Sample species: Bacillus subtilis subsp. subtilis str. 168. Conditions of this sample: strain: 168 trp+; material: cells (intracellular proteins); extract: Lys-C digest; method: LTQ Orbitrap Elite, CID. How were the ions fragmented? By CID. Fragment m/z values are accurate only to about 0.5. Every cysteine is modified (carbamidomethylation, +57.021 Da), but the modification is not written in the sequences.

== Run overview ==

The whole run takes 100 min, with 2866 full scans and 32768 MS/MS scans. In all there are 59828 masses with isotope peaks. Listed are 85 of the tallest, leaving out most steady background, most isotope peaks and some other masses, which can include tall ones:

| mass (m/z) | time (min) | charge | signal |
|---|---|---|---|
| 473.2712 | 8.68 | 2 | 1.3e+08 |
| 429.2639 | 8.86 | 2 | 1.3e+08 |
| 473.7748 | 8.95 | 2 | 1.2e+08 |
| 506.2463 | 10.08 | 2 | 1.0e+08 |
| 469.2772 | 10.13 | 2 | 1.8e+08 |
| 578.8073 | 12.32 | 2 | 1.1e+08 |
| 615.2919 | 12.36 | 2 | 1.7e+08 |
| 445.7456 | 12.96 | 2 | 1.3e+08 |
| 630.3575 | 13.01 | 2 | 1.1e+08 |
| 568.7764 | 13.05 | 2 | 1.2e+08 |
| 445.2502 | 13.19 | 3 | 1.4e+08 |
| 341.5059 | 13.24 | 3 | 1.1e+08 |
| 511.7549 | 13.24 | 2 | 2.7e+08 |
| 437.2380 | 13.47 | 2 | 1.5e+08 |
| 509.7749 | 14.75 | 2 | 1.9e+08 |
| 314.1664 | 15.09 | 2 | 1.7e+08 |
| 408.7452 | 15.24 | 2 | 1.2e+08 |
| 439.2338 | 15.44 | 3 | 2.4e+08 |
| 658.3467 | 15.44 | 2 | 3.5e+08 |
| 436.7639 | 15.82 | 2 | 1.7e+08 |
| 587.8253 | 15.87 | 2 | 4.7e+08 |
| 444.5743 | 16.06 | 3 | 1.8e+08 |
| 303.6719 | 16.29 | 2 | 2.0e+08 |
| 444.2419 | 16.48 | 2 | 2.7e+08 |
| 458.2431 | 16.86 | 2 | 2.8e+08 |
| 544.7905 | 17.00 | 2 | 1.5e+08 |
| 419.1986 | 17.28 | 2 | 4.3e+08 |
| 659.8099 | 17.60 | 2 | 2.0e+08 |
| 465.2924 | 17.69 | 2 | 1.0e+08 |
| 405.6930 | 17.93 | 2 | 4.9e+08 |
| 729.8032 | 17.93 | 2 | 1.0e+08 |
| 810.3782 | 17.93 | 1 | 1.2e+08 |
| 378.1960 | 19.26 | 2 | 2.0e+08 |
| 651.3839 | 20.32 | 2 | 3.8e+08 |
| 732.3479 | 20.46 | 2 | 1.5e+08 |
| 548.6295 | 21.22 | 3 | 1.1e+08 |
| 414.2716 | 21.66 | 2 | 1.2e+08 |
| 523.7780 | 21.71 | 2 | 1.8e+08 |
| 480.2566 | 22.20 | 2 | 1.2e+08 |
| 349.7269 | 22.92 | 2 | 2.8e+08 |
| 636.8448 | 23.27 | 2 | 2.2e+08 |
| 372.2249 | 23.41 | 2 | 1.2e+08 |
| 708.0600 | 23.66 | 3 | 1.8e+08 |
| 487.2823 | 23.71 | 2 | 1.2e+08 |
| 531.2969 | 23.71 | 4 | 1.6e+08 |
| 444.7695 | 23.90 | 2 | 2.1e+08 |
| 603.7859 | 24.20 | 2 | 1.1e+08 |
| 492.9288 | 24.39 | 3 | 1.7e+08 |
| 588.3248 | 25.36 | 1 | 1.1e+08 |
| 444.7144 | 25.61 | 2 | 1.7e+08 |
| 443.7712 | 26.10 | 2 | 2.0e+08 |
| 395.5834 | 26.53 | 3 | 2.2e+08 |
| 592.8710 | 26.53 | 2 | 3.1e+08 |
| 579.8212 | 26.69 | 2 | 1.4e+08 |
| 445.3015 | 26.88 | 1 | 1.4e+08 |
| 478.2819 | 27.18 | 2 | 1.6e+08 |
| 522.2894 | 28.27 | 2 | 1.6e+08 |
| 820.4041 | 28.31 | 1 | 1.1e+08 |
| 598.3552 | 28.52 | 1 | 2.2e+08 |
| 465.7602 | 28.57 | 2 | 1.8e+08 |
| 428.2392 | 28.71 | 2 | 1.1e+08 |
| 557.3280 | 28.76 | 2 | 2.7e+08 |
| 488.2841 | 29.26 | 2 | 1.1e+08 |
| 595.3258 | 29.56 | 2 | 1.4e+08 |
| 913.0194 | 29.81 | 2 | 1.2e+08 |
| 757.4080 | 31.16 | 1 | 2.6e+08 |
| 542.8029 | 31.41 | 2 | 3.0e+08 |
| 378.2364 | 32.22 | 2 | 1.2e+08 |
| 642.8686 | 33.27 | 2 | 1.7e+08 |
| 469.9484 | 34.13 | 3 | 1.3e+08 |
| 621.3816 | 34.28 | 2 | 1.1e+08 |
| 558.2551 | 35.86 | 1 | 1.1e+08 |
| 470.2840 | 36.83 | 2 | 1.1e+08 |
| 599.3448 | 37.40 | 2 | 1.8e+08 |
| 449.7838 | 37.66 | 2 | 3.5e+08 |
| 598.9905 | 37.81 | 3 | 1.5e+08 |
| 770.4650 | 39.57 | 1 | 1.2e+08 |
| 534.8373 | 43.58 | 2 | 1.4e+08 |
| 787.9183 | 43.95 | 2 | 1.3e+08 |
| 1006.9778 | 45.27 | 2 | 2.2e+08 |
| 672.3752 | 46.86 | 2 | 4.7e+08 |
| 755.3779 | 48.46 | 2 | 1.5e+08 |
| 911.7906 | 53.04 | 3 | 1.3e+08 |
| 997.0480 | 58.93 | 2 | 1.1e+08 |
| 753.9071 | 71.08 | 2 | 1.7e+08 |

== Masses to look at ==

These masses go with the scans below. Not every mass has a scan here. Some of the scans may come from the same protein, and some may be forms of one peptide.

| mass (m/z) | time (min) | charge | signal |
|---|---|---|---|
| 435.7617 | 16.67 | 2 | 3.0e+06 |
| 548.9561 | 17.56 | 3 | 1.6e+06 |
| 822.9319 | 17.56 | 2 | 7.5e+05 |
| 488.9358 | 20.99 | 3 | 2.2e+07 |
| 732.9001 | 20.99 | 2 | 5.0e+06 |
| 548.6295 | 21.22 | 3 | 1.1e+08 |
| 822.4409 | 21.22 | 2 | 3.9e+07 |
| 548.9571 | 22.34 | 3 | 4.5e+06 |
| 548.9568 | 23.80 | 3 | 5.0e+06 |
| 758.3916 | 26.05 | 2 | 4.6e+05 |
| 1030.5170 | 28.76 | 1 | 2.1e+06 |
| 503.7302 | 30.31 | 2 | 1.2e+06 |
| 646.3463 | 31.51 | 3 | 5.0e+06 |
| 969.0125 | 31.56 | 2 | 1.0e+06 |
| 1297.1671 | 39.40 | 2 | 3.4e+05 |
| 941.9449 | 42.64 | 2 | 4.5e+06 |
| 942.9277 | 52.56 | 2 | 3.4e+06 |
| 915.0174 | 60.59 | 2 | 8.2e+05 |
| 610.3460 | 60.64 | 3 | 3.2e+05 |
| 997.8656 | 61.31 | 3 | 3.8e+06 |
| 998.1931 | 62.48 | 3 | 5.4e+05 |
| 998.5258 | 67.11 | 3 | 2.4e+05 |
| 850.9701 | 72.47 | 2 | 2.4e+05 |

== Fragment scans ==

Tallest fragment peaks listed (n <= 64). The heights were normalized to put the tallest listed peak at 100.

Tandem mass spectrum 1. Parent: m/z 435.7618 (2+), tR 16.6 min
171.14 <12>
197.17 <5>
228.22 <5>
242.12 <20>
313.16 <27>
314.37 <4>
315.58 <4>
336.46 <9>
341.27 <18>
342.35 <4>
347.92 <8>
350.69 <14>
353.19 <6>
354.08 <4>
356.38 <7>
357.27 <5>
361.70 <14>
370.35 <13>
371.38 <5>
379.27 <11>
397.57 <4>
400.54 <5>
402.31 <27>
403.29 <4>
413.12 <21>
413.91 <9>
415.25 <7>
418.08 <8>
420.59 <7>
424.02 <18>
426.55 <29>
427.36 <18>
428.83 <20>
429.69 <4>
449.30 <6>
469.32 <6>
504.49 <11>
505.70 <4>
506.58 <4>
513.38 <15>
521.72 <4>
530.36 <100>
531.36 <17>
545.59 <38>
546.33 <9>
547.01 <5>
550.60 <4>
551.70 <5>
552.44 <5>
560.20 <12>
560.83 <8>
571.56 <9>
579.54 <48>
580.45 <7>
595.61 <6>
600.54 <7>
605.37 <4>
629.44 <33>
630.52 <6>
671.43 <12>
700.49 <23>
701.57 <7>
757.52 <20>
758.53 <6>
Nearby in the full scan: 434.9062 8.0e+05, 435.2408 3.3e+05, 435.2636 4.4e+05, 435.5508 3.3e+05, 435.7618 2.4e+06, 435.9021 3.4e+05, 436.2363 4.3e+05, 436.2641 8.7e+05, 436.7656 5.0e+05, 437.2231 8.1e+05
Putative peptide: LGAVQNRL
Confidence: 99%
Peak labels:
* 171.14 = b2
* 242.12 = b3
* 341.27 = b4
* 350.69 = y6++
* 379.27 = y7++
* 402.31 = y3
* 403.29 = y3 isotope
* 469.32 = b5
* 530.36 = y4
* 531.36 = y4 isotope
* 629.44 = y5
* 630.52 = y5 isotope
* 700.49 = y6
* 701.57 = y6 isotope
* 757.52 = y7
* 758.53 = y7 isotope

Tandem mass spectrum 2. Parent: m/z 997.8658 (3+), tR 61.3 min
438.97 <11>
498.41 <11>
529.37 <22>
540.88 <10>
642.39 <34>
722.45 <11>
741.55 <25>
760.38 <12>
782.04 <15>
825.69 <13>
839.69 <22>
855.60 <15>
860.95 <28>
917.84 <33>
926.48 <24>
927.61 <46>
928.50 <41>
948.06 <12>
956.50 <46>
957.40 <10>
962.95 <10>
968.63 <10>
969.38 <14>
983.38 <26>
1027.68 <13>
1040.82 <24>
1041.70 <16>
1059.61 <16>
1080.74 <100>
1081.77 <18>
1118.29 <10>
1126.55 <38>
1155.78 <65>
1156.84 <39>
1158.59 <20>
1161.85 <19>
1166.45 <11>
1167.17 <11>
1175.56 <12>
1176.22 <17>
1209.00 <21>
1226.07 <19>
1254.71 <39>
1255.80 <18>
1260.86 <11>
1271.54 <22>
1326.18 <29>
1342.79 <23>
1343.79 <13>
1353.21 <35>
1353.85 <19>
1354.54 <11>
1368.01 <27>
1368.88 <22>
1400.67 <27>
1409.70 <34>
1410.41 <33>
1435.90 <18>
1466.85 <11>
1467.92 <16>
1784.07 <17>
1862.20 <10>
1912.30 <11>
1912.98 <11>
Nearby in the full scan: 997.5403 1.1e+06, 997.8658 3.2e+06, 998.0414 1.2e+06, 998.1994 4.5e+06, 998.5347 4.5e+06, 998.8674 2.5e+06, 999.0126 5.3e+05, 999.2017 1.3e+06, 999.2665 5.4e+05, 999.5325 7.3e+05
Putative peptide: NNILSQASQAMLAQANQQPQNVLQLLR
Confidence: 99%
Peak labels:
* 529.37 = y4
* 540.88 = y9++
* 642.39 = y5
* 741.55 = y6
* 825.69 = y14++
* 855.60 = y7
* 860.95 = y15++
* 917.84 = y16++
* 956.50 = b9 or b18++
* 983.38 = y17++ or y8
* 1027.68 = b10
* 1080.74 = y9
* 1081.77 = y9 isotope
* 1158.59 = b11
* 1161.85 = y21++
* 1175.56 = b22++
* 1226.07 = y22++
* 1254.71 = b12-NH3
* 1255.80 = b12-NH3 isotope
* 1271.54 = b12
* 1326.18 = y24++
* 1342.79 = b13
* 1343.79 = b13 isotope
* 1409.70 = b26++
* 1784.07 = b17

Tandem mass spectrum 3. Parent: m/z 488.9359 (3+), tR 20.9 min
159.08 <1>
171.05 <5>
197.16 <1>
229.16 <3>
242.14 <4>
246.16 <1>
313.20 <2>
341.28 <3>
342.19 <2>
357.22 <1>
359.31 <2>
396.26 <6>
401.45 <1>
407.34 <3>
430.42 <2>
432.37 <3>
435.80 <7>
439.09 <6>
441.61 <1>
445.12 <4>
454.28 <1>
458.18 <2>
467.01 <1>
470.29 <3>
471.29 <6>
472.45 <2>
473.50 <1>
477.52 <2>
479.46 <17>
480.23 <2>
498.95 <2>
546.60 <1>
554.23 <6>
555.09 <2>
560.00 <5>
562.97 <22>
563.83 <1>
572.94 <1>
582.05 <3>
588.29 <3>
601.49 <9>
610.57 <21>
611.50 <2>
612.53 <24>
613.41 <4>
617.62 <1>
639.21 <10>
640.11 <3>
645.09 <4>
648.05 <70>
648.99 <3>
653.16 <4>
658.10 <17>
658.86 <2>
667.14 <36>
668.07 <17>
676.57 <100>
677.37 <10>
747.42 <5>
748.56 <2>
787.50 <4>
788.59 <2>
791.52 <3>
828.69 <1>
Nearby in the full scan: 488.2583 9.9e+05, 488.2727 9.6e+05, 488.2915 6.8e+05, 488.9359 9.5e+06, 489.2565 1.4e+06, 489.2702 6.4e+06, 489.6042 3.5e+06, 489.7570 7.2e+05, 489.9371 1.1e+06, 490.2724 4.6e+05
Compared with scan 1, this peptide measures about 594.28 Da heavier. Recurring here: scan 1's b2, b3 and b4. Moved by the same mass, divided by the ion's charge: that scan's y6++ to 648.05 (y11++ here), y7++ to 676.57 (y12++ here).
Putative peptide: LGAVQNRLEHTIN
Confidence: 99%
Peak labels:
* 171.05 = b2
* 229.16 = y2-NH3
* 242.14 = b3
* 341.28 = b4
* 498.95 = y8++
* 560.00 = b10++
* 562.97 = y9++
* 601.49 = b11-H2O++
* 610.57 = b11++
* 612.53 = y10++
* 639.21 = y11-H2O++ or y11-NH3++
* 648.05 = y11++
* 658.10 = b12-H2O++
* 667.14 = b12++
* 676.57 = y12++

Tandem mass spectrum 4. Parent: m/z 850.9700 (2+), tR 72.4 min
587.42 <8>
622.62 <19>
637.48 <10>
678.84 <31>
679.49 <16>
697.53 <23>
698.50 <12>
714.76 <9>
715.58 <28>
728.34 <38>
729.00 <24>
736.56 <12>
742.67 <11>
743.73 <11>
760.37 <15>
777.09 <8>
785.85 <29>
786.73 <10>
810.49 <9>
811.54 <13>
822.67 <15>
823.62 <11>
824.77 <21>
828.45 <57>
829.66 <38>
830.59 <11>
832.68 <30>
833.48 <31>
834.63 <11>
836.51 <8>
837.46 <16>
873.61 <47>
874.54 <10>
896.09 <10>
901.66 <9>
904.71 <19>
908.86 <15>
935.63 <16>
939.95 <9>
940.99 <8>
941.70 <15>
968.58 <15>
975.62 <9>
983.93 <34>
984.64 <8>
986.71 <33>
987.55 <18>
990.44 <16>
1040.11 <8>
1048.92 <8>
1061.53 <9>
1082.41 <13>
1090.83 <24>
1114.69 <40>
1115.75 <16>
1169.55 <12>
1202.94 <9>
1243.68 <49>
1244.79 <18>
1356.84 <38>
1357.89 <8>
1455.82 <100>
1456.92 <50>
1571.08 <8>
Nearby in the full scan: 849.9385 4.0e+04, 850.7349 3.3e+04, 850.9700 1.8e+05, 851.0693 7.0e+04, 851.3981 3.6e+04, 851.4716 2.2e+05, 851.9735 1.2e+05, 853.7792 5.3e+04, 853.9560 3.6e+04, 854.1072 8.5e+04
Putative peptide: IITTSDEILQELVNL
Confidence: 99%
Peak labels:
* 587.42 = y5
* 697.53 = y6-H2O
* 698.50 = y6-H2O isotope
* 715.58 = y6
* 760.37 = b7
* 811.54 = y7-NH3
* 828.45 = y7
* 873.61 = b8
* 874.54 = b8 isotope
* 941.70 = y8
* 968.58 = b9-H2O
* 986.71 = b9
* 987.55 = b9 isotope
* 1114.69 = b10
* 1115.75 = b10 isotope
* 1243.68 = b11
* 1244.79 = b11 isotope
* 1356.84 = b12
* 1357.89 = b12 isotope
* 1455.82 = b13
* 1456.92 = b13 isotope
* 1571.08 = y14-NH3

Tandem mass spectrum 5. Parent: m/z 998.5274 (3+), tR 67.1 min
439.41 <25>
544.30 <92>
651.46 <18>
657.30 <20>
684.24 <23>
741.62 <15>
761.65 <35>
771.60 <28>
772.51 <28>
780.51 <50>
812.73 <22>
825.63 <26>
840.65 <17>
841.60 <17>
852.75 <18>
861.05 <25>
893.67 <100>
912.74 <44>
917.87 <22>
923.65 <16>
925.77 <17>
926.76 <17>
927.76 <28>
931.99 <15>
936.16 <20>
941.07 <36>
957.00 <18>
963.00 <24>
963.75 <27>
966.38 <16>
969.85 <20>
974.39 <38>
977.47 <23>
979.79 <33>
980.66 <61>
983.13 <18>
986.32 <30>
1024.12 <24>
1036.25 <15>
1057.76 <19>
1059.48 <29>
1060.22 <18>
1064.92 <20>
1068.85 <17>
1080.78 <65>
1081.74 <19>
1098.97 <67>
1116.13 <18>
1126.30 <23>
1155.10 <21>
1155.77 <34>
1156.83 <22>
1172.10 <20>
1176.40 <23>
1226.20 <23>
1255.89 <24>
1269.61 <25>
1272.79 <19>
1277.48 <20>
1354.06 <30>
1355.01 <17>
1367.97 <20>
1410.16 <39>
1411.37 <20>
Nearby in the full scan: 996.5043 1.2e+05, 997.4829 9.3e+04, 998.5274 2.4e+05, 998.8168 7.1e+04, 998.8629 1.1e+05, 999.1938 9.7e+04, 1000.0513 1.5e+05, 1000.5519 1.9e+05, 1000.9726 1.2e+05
Putative peptide: no peptide assigned

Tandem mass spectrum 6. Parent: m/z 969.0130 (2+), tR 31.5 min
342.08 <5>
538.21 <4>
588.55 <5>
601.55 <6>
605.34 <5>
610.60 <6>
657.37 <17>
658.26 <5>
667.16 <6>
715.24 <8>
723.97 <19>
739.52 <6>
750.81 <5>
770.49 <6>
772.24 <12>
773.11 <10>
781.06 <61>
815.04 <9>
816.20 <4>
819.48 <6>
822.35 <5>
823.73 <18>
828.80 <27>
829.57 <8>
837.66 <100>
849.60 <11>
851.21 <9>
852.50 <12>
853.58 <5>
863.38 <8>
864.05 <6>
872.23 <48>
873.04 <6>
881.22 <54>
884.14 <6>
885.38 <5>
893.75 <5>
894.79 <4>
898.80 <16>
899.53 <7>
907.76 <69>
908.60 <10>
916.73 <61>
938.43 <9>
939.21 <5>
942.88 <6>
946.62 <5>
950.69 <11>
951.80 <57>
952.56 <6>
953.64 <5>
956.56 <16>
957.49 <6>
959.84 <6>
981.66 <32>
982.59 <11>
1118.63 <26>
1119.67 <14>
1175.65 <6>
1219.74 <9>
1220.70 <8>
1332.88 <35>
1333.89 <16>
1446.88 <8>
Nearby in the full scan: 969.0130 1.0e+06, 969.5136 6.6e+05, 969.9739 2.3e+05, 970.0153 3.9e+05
Putative peptide: LGAVQNRLEHTINNLSAS
Confidence: 99%
Peak labels:
* 605.34 = y6
* 723.97 = b13++
* 739.52 = b7
* 781.06 = b14++
* 819.48 = y8
* 837.66 = b15++
* 852.50 = b8
* 853.58 = b8 isotope
* 881.22 = b16++
* 884.14 = y16++
* 916.73 = b17++
* 956.56 = y9
* 957.49 = y9 isotope
* 981.66 = b9
* 982.59 = b9 isotope
* 1118.63 = b10
* 1119.67 = b10 isotope
* 1219.74 = b11
* 1220.70 = b11 isotope
* 1332.88 = b12
* 1333.89 = b12 isotope
* 1446.88 = b13

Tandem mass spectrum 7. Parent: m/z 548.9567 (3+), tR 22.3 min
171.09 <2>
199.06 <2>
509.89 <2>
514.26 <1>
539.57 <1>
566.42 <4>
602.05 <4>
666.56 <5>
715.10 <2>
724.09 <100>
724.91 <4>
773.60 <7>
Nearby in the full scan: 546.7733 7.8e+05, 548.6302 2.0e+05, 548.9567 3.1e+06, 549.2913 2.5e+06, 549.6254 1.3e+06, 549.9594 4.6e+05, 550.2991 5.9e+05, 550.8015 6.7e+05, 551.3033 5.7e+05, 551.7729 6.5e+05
Putative peptide: VVDEAIN(deam)QVSSQRAK
Confidence: 35%
Competing matches: VVDEAINQVSSQ(deam)RAK, probability 25%; VVDEAINQ(deam)VSSQRAK, probability 25%
These differ only in where the modification sits.
Peak labels under the best match:
* 171.09 = a2
* 199.06 = b2
* 514.26 = b5
* 566.42 = y10++
* 602.05 = y11++
* 666.56 = y12++
* 724.09 = y13++
* 773.60 = y14++

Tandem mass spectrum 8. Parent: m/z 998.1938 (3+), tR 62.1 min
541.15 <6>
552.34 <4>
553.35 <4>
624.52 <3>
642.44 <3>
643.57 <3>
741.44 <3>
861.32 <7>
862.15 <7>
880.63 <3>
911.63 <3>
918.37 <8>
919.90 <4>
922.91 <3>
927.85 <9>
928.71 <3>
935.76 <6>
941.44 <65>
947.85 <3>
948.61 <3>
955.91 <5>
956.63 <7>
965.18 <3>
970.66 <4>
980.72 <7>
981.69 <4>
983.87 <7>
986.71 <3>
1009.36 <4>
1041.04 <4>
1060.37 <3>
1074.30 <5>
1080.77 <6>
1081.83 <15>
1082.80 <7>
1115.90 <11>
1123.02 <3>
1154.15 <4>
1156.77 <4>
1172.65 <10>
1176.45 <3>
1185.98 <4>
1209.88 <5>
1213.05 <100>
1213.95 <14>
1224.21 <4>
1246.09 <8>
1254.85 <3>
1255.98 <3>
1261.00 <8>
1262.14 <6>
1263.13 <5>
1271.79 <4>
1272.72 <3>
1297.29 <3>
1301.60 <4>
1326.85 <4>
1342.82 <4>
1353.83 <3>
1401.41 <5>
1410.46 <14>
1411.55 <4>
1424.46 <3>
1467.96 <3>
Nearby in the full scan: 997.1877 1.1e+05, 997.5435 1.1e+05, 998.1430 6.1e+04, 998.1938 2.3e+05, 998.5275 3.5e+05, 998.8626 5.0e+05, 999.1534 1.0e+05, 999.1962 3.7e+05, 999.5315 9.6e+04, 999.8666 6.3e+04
Putative peptide: NNILSQASQAMLAQANQQPQN(deam)VLQLLR
Confidence: 25%
Competing matches: NNILSQASQAMLAQANQQPQ(deam)NVLQLLR, probability 25%; NNILSQASQAMLAQANQQ(deam)PQNVLQLLR, probability 10%; NNILSQASQAMLAQANQQPQNVLQ(deam)LLR, probability 5%
These differ only in where the modification sits.
Peak labels under the best match:
* 918.37 = y16++
* 983.87 = y17++
* 1081.83 = y9
* 1082.80 = y9 isotope
* 1209.88 = y10
* 1261.00 = y23-H2O++
* 1271.79 = b12
* 1272.72 = b12 isotope
* 1342.82 = b13

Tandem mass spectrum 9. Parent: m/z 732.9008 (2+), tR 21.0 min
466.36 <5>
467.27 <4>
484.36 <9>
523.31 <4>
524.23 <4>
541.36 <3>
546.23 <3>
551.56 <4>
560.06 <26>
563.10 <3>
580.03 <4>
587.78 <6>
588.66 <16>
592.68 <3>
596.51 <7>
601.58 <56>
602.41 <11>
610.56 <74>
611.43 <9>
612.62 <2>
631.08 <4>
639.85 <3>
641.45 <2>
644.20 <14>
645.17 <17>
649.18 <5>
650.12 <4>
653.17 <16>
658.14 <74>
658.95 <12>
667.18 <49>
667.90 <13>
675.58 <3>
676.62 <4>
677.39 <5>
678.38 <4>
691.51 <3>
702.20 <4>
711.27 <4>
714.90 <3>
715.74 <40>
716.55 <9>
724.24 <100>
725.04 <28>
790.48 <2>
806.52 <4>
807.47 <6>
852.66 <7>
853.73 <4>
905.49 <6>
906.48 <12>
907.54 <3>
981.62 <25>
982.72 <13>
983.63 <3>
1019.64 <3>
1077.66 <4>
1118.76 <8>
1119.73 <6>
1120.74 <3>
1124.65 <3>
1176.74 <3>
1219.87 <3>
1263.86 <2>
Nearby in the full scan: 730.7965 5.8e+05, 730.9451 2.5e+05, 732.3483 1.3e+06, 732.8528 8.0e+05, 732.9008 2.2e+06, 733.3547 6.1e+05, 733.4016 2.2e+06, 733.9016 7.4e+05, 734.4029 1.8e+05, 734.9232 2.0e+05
Same neutral mass as scan 3, at another charge and at about the same time. Shared peaks include scan 3's b10++, b11++ and b12++.
Putative peptide: LGAVQNRLEHTIN
Confidence: 98%
Peak labels:
* 466.36 = y4-H2O
* 484.36 = y4
* 560.06 = b10++
* 610.56 = b11++
* 667.18 = b12++
* 724.24 = p-H2O++
* 852.66 = b8
* 853.73 = b8 isotope
* 981.62 = b9
* 982.72 = b9 isotope
* 1118.76 = b10
* 1119.73 = b10 isotope
* 1124.65 = y9
* 1219.87 = b11

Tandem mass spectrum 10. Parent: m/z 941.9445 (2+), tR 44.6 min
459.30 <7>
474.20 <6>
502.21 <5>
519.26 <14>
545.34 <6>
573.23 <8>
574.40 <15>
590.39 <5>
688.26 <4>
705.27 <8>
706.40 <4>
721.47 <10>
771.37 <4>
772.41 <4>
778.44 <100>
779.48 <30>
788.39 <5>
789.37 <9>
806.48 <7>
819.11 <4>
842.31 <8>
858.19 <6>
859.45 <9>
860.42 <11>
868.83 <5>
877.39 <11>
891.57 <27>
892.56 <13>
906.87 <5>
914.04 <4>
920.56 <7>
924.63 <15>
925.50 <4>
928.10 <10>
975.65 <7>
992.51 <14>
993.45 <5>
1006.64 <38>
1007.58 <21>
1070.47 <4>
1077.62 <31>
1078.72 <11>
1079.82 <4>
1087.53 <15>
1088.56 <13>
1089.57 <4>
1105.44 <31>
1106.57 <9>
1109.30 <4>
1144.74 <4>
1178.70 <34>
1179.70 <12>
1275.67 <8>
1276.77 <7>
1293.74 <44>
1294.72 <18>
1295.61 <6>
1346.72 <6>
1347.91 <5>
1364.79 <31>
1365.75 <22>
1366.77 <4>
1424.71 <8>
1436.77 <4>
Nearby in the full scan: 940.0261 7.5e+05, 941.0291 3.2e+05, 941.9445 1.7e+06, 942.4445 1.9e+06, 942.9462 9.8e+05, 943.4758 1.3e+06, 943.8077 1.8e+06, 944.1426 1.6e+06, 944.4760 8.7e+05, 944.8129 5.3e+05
Putative peptide: FADNAADTADIGFDAQLK
Confidence: 99%
Peak labels:
* 459.30 = y4
* 502.21 = b5-NH3
* 519.26 = b5
* 573.23 = b6-NH3
* 574.40 = y5
* 590.39 = b6
* 688.26 = b7-NH3
* 705.27 = b7
* 706.40 = b7 isotope
* 721.47 = y6
* 778.44 = y7
* 779.48 = y7 isotope
* 788.39 = b8-H2O
* 789.37 = b8-NH3
* 806.48 = b8
* 859.45 = b9-H2O
* 860.42 = b9-NH3
* 877.39 = b9
* 891.57 = y8
* 892.56 = y8 isotope
* 992.51 = b10
* 993.45 = b10 isotope
* 1006.64 = y9
* 1007.58 = y9 isotope
* 1077.62 = y10
* 1078.72 = y10 isotope
* 1087.53 = b11-H2O
* 1105.44 = b11
* 1106.57 = b11 isotope
* 1178.70 = y11
* 1179.70 = y11 isotope
* 1275.67 = y12-H2O
* 1293.74 = y12
* 1294.72 = y12 isotope
* 1346.72 = y13-H2O
* 1347.91 = y13-H2O isotope
* 1364.79 = y13
* 1365.75 = y13 isotope
* 1424.71 = b14

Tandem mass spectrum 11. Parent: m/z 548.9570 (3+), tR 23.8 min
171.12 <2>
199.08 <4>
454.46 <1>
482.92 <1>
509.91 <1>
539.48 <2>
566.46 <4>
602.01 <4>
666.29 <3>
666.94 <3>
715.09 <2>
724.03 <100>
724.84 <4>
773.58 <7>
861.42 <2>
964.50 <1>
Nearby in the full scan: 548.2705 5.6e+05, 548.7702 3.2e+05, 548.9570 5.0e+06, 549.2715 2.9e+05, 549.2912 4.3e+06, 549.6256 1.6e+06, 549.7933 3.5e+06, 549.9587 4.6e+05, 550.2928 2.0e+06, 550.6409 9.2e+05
Putative peptide: VVDEAIN(deam)QVSSQRAK
Confidence: 35%
Competing matches: VVDEAINQVSSQ(deam)RAK, probability 25%; VVDEAINQ(deam)VSSQRAK, probability 25%
These differ only in where the modification sits.
Peak labels under the best match:
* 171.12 = a2
* 199.08 = b2
* 566.46 = y10++
* 602.01 = y11++
* 666.29 = y12++
* 724.03 = y13++
* 773.58 = y14++

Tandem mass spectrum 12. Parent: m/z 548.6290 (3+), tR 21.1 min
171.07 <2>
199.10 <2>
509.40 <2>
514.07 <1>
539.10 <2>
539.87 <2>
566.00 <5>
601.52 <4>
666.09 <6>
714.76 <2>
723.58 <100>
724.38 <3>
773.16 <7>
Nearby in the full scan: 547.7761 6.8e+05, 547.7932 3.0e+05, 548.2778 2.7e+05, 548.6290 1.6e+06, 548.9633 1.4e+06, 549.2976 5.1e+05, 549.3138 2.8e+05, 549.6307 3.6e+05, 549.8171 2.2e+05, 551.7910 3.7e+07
Putative peptide: VVDEAINQVSSQRAK
Confidence: 90%
Peak labels:
* 171.07 = a2
* 199.10 = b2
* 509.40 = y9++
* 566.00 = y10++
* 601.52 = y11++
* 666.09 = y12++
* 723.58 = y13++
* 773.16 = y14++

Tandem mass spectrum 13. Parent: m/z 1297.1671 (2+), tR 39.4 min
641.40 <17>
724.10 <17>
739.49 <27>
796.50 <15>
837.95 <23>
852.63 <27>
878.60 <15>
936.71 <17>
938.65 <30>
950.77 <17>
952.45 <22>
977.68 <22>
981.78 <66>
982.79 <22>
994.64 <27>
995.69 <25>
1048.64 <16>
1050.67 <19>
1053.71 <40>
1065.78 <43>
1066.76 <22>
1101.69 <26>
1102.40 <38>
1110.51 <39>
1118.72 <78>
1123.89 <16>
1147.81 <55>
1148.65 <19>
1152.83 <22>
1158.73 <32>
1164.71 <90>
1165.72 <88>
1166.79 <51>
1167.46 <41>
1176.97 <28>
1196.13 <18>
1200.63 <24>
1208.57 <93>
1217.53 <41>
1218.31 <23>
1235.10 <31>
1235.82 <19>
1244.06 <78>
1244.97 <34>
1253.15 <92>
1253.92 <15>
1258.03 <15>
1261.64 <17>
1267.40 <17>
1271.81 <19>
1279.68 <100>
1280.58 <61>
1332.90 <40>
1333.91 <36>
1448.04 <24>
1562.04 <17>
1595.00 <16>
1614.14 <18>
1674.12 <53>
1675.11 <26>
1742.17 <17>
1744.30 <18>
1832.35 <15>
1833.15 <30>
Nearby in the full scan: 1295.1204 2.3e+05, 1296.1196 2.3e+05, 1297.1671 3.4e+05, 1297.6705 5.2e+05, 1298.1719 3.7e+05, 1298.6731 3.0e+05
Against scan 6, the neutral mass is about 656.31 Da heavier. Shared peaks include that scan's b7, b8, b9, b10, b12 and b13++. Shifted by that mass: scan 6's y6 to 1261.64 (y13 here).
Putative peptide: LGAVQNRLEHTINNLSASGENLTAA
Confidence: 99%
Peak labels:
* 724.10 = b13++
* 739.49 = b7
* 852.63 = b8
* 981.78 = b9
* 982.79 = b9 isotope
* 1101.69 = b10-NH3
* 1110.51 = b21++
* 1118.72 = b10
* 1147.81 = y12
* 1148.65 = y12 isotope
* 1176.97 = y22++
* 1217.53 = b23++
* 1261.64 = y13
* 1332.90 = b12
* 1333.91 = b12 isotope
* 1595.00 = y16-H2O
* 1674.12 = b15
* 1675.11 = b15 isotope

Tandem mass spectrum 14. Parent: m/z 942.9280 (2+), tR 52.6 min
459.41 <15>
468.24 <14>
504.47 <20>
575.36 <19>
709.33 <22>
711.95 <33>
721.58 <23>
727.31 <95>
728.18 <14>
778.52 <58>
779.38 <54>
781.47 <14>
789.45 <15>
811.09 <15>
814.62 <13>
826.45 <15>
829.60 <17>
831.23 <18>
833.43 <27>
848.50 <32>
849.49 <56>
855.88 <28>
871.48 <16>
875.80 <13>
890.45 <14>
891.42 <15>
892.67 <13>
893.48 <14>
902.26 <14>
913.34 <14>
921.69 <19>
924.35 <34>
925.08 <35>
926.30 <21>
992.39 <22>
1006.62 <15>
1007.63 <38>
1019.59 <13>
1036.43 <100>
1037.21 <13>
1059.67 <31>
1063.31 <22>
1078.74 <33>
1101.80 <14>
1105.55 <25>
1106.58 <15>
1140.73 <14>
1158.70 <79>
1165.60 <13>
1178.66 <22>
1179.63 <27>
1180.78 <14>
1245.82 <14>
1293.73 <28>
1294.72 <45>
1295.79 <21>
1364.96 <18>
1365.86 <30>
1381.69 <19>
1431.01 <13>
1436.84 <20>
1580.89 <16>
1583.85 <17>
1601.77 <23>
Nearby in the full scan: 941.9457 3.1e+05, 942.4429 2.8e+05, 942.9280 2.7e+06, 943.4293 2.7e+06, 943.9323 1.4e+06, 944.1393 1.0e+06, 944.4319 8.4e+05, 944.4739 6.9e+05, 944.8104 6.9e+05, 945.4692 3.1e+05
Putative peptide: FADN(deam)AADTADIGFDAQ(deam)LK
Confidence: 65%
Competing matches: FADNAADTADIGFDAQ(deam)LK at M+1, probability 25%
The 1 Da shift has two readings: isotope or deamidation.
Peak labels under the best match:
* 504.47 = y9++
* 575.36 = y5
* 789.45 = b8-H2O
* 892.67 = y8
* 1007.63 = y9
* 1078.74 = y10
* 1179.63 = y11
* 1180.78 = y11 isotope
* 1293.73 = b13-NH3
* 1294.72 = y12
* 1295.79 = y12 isotope
* 1365.86 = y13
* 1436.84 = y14

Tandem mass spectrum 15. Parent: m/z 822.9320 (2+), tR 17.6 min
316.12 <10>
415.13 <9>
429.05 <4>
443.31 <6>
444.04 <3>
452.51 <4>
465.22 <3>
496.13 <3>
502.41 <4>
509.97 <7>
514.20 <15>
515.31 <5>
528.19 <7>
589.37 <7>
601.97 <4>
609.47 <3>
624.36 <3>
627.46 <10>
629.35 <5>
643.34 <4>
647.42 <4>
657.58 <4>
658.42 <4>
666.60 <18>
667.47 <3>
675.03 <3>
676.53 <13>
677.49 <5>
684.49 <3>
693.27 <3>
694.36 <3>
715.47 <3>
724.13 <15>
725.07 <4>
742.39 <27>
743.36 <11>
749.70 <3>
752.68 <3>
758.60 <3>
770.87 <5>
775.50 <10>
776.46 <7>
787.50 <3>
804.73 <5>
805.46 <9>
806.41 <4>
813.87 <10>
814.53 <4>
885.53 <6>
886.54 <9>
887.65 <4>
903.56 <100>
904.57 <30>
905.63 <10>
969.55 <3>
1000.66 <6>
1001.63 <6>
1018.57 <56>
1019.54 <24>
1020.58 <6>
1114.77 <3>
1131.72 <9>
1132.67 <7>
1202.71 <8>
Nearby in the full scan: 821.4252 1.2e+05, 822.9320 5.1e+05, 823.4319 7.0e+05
Putative peptide: VVDEAIN(deam)QVSSQRAK
Confidence: 98%
Peak labels:
* 415.13 = a4
* 443.31 = b4
* 502.41 = y4
* 509.97 = y9++
* 514.20 = b5
* 515.31 = b5 isotope
* 589.37 = y5
* 601.97 = y11++
* 609.47 = b6-H2O
* 627.46 = b6
* 666.60 = y12++
* 676.53 = y6
* 677.49 = y6 isotope
* 724.13 = y13++
* 742.39 = b7
* 743.36 = b7 isotope
* 775.50 = y7
* 813.87 = p-H2O++
* 885.53 = y8-H2O
* 886.54 = y8-NH3
* 887.65 = y8-NH3 isotope
* 903.56 = y8
* 904.57 = y8 isotope
* 969.55 = b9
* 1000.66 = y9-H2O
* 1018.57 = y9
* 1019.54 = y9 isotope
* 1131.72 = y10
* 1132.67 = y10 isotope
* 1202.71 = y11

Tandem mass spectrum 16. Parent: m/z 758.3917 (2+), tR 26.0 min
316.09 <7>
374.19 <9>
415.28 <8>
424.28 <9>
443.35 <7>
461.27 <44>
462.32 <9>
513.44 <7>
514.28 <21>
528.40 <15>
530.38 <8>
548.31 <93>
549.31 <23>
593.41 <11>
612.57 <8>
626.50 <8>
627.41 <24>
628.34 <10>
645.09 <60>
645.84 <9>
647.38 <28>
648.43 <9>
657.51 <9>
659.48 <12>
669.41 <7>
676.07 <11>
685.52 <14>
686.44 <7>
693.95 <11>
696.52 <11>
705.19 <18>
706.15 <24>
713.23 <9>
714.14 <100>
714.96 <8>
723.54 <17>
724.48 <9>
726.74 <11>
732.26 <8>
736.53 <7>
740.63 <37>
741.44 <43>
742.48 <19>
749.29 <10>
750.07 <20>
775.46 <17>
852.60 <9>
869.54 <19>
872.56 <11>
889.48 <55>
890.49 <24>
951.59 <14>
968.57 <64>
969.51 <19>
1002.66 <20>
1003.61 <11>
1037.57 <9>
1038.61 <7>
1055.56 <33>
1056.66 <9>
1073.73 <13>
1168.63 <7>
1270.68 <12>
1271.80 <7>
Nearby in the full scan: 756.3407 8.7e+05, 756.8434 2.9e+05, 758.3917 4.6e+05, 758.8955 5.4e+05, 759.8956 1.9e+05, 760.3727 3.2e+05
Against scan 15, this peptide measures about 129.08 Da lighter. Recurring here: scan 15's b5 and b6. Moved by the same mass, divided by the ion's charge: that scan's y9 to 889.48 (y8 here), y10 to 1002.66 (y9 here), y11 to 1073.73 (y10 here), y13++ to 659.48 (y12++ here).
Putative peptide: VVDEAINQVSSQRA
Confidence: 99%
Peak labels:
* 374.19 = y3
* 415.28 = a4
* 461.27 = y4
* 462.32 = y4 isotope
* 514.28 = b5
* 548.31 = y5
* 549.31 = y5 isotope
* 627.41 = b6
* 628.34 = b6 isotope
* 647.38 = y6
* 648.43 = y6 isotope
* 659.48 = y12++
* 714.14 = b13++
* 741.44 = b7
* 742.48 = b7 isotope
* 749.29 = p-H2O++
* 775.46 = y7
* 869.54 = b8
* 889.48 = y8
* 890.49 = y8 isotope
* 951.59 = b9-NH3
* 968.57 = b9
* 969.51 = b9 isotope
* 1002.66 = y9
* 1003.61 = y9 isotope
* 1037.57 = b10-H2O
* 1055.56 = b10
* 1056.66 = b10 isotope
* 1073.73 = y10
* 1270.68 = b12
* 1271.80 = b12 isotope

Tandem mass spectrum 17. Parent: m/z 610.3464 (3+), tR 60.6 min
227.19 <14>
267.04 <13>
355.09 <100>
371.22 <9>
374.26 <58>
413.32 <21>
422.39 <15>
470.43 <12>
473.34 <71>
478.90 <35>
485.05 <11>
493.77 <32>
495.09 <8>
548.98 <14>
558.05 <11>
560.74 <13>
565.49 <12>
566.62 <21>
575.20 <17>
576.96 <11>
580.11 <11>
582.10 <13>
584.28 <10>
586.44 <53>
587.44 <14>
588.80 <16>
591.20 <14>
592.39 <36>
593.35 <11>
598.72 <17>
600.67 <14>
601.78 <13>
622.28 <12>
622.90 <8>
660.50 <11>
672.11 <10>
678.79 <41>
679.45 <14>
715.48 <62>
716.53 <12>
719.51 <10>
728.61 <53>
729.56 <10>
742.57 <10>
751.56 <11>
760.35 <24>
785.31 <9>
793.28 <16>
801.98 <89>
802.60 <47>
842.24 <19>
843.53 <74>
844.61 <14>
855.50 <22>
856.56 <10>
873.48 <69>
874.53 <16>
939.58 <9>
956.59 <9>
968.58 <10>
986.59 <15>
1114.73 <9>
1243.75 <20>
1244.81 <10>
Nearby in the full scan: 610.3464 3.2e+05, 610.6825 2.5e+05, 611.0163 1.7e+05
Against scan 4, this peptide measures about 128.09 Da heavier. The peaks in common include scan 4's b7, b8, b9, b10 and b11. Shifted by that mass: scan 4's y5 to 715.48 (y6 here), y6 to 843.53 (y7 here), y7 to 956.59 (y8 here).
Putative peptide: IITTSDEILQELVNLK
Confidence: 99%
Peak labels:
* 227.19 = b2
* 374.26 = y3
* 422.39 = y7++
* 473.34 = y4
* 478.90 = y8++
* 485.05 = b9-H2O++
* 493.77 = b9++
* 548.98 = b10-H2O++
* 558.05 = b10++
* 586.44 = y5
* 587.44 = y5 isotope
* 622.28 = b11++
* 678.79 = b12++
* 715.48 = y6
* 716.53 = y6 isotope
* 719.51 = b13-H2O++
* 728.61 = b13++
* 751.56 = y13++
* 760.35 = b7
* 801.98 = y14++
* 842.24 = b15++
* 843.53 = y7
* 844.61 = y7 isotope
* 855.50 = b8-H2O
* 856.56 = b8-H2O isotope
* 873.48 = b8
* 874.53 = b8 isotope
* 939.58 = y8-NH3
* 956.59 = y8
* 968.58 = b9-H2O
* 986.59 = b9
* 1114.73 = b10
* 1243.75 = b11
* 1244.81 = b11 isotope

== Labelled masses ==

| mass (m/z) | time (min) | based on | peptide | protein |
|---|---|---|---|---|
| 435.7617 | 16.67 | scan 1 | LGAVQNRL | hag (or a close relative) |
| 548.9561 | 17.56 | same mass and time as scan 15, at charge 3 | VVDEAIN(deam)QVSSQRAK | hag |
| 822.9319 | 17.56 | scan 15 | VVDEAIN(deam)QVSSQRAK | hag |
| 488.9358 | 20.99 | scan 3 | LGAVQNRLEHTIN | hag (or a close relative) |
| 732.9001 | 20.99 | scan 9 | LGAVQNRLEHTIN | hag (or a close relative) |
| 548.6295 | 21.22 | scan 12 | VVDEAINQVSSQRAK | hag |
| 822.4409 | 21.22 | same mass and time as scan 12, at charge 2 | VVDEAINQVSSQRAK | hag |
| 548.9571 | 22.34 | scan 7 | VVDEAIN(deam)QVSSQRAK (site uncertain) | hag |
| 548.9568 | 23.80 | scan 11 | VVDEAIN(deam)QVSSQRAK (site uncertain) | hag |
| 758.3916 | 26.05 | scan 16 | VVDEAINQVSSQRA | hag |
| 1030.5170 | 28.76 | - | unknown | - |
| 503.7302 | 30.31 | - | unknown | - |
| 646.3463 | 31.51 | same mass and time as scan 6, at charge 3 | LGAVQNRLEHTINNLSAS | hag |
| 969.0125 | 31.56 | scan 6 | LGAVQNRLEHTINNLSAS | hag |
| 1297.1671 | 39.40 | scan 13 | LGAVQNRLEHTINNLSASGENLTAA | hag |
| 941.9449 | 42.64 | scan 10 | FADNAADTADIGFDAQLK | hag |
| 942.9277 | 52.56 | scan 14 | FADN(deam)AADTADIGFDAQ(deam)LK (uncertain) | hag |
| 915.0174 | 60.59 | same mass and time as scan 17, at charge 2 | IITTSDEILQELVNLK | flgG |
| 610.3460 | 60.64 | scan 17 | IITTSDEILQELVNLK | flgG |
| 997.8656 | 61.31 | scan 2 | NNILSQASQAMLAQANQQPQNVLQLLR | hag |
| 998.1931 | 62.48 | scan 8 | NNILSQASQAMLAQANQQPQN(deam)VLQLLR (only a guess) | hag, if the peptide is right |
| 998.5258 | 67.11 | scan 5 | unknown | - |
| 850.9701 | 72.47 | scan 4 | IITTSDEILQELVNL | flgG |

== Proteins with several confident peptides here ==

- Scans 1, 2, 3, 6, 7, 9, 10, 11, 12, 13, 14, 15 and 16: 8 peptides of Flagellin (hag, P02968). These scans cover residues 202-259 and 278-304 of its 304 residues. 2 of the peptides could also come from a close relative. Scan 8 may belong here too.
- Scans 4 and 17: 2 peptides of Flagellar basal-body rod protein FlgG (flgG, P23446). These scans cover residues 248-263 of its 264 residues.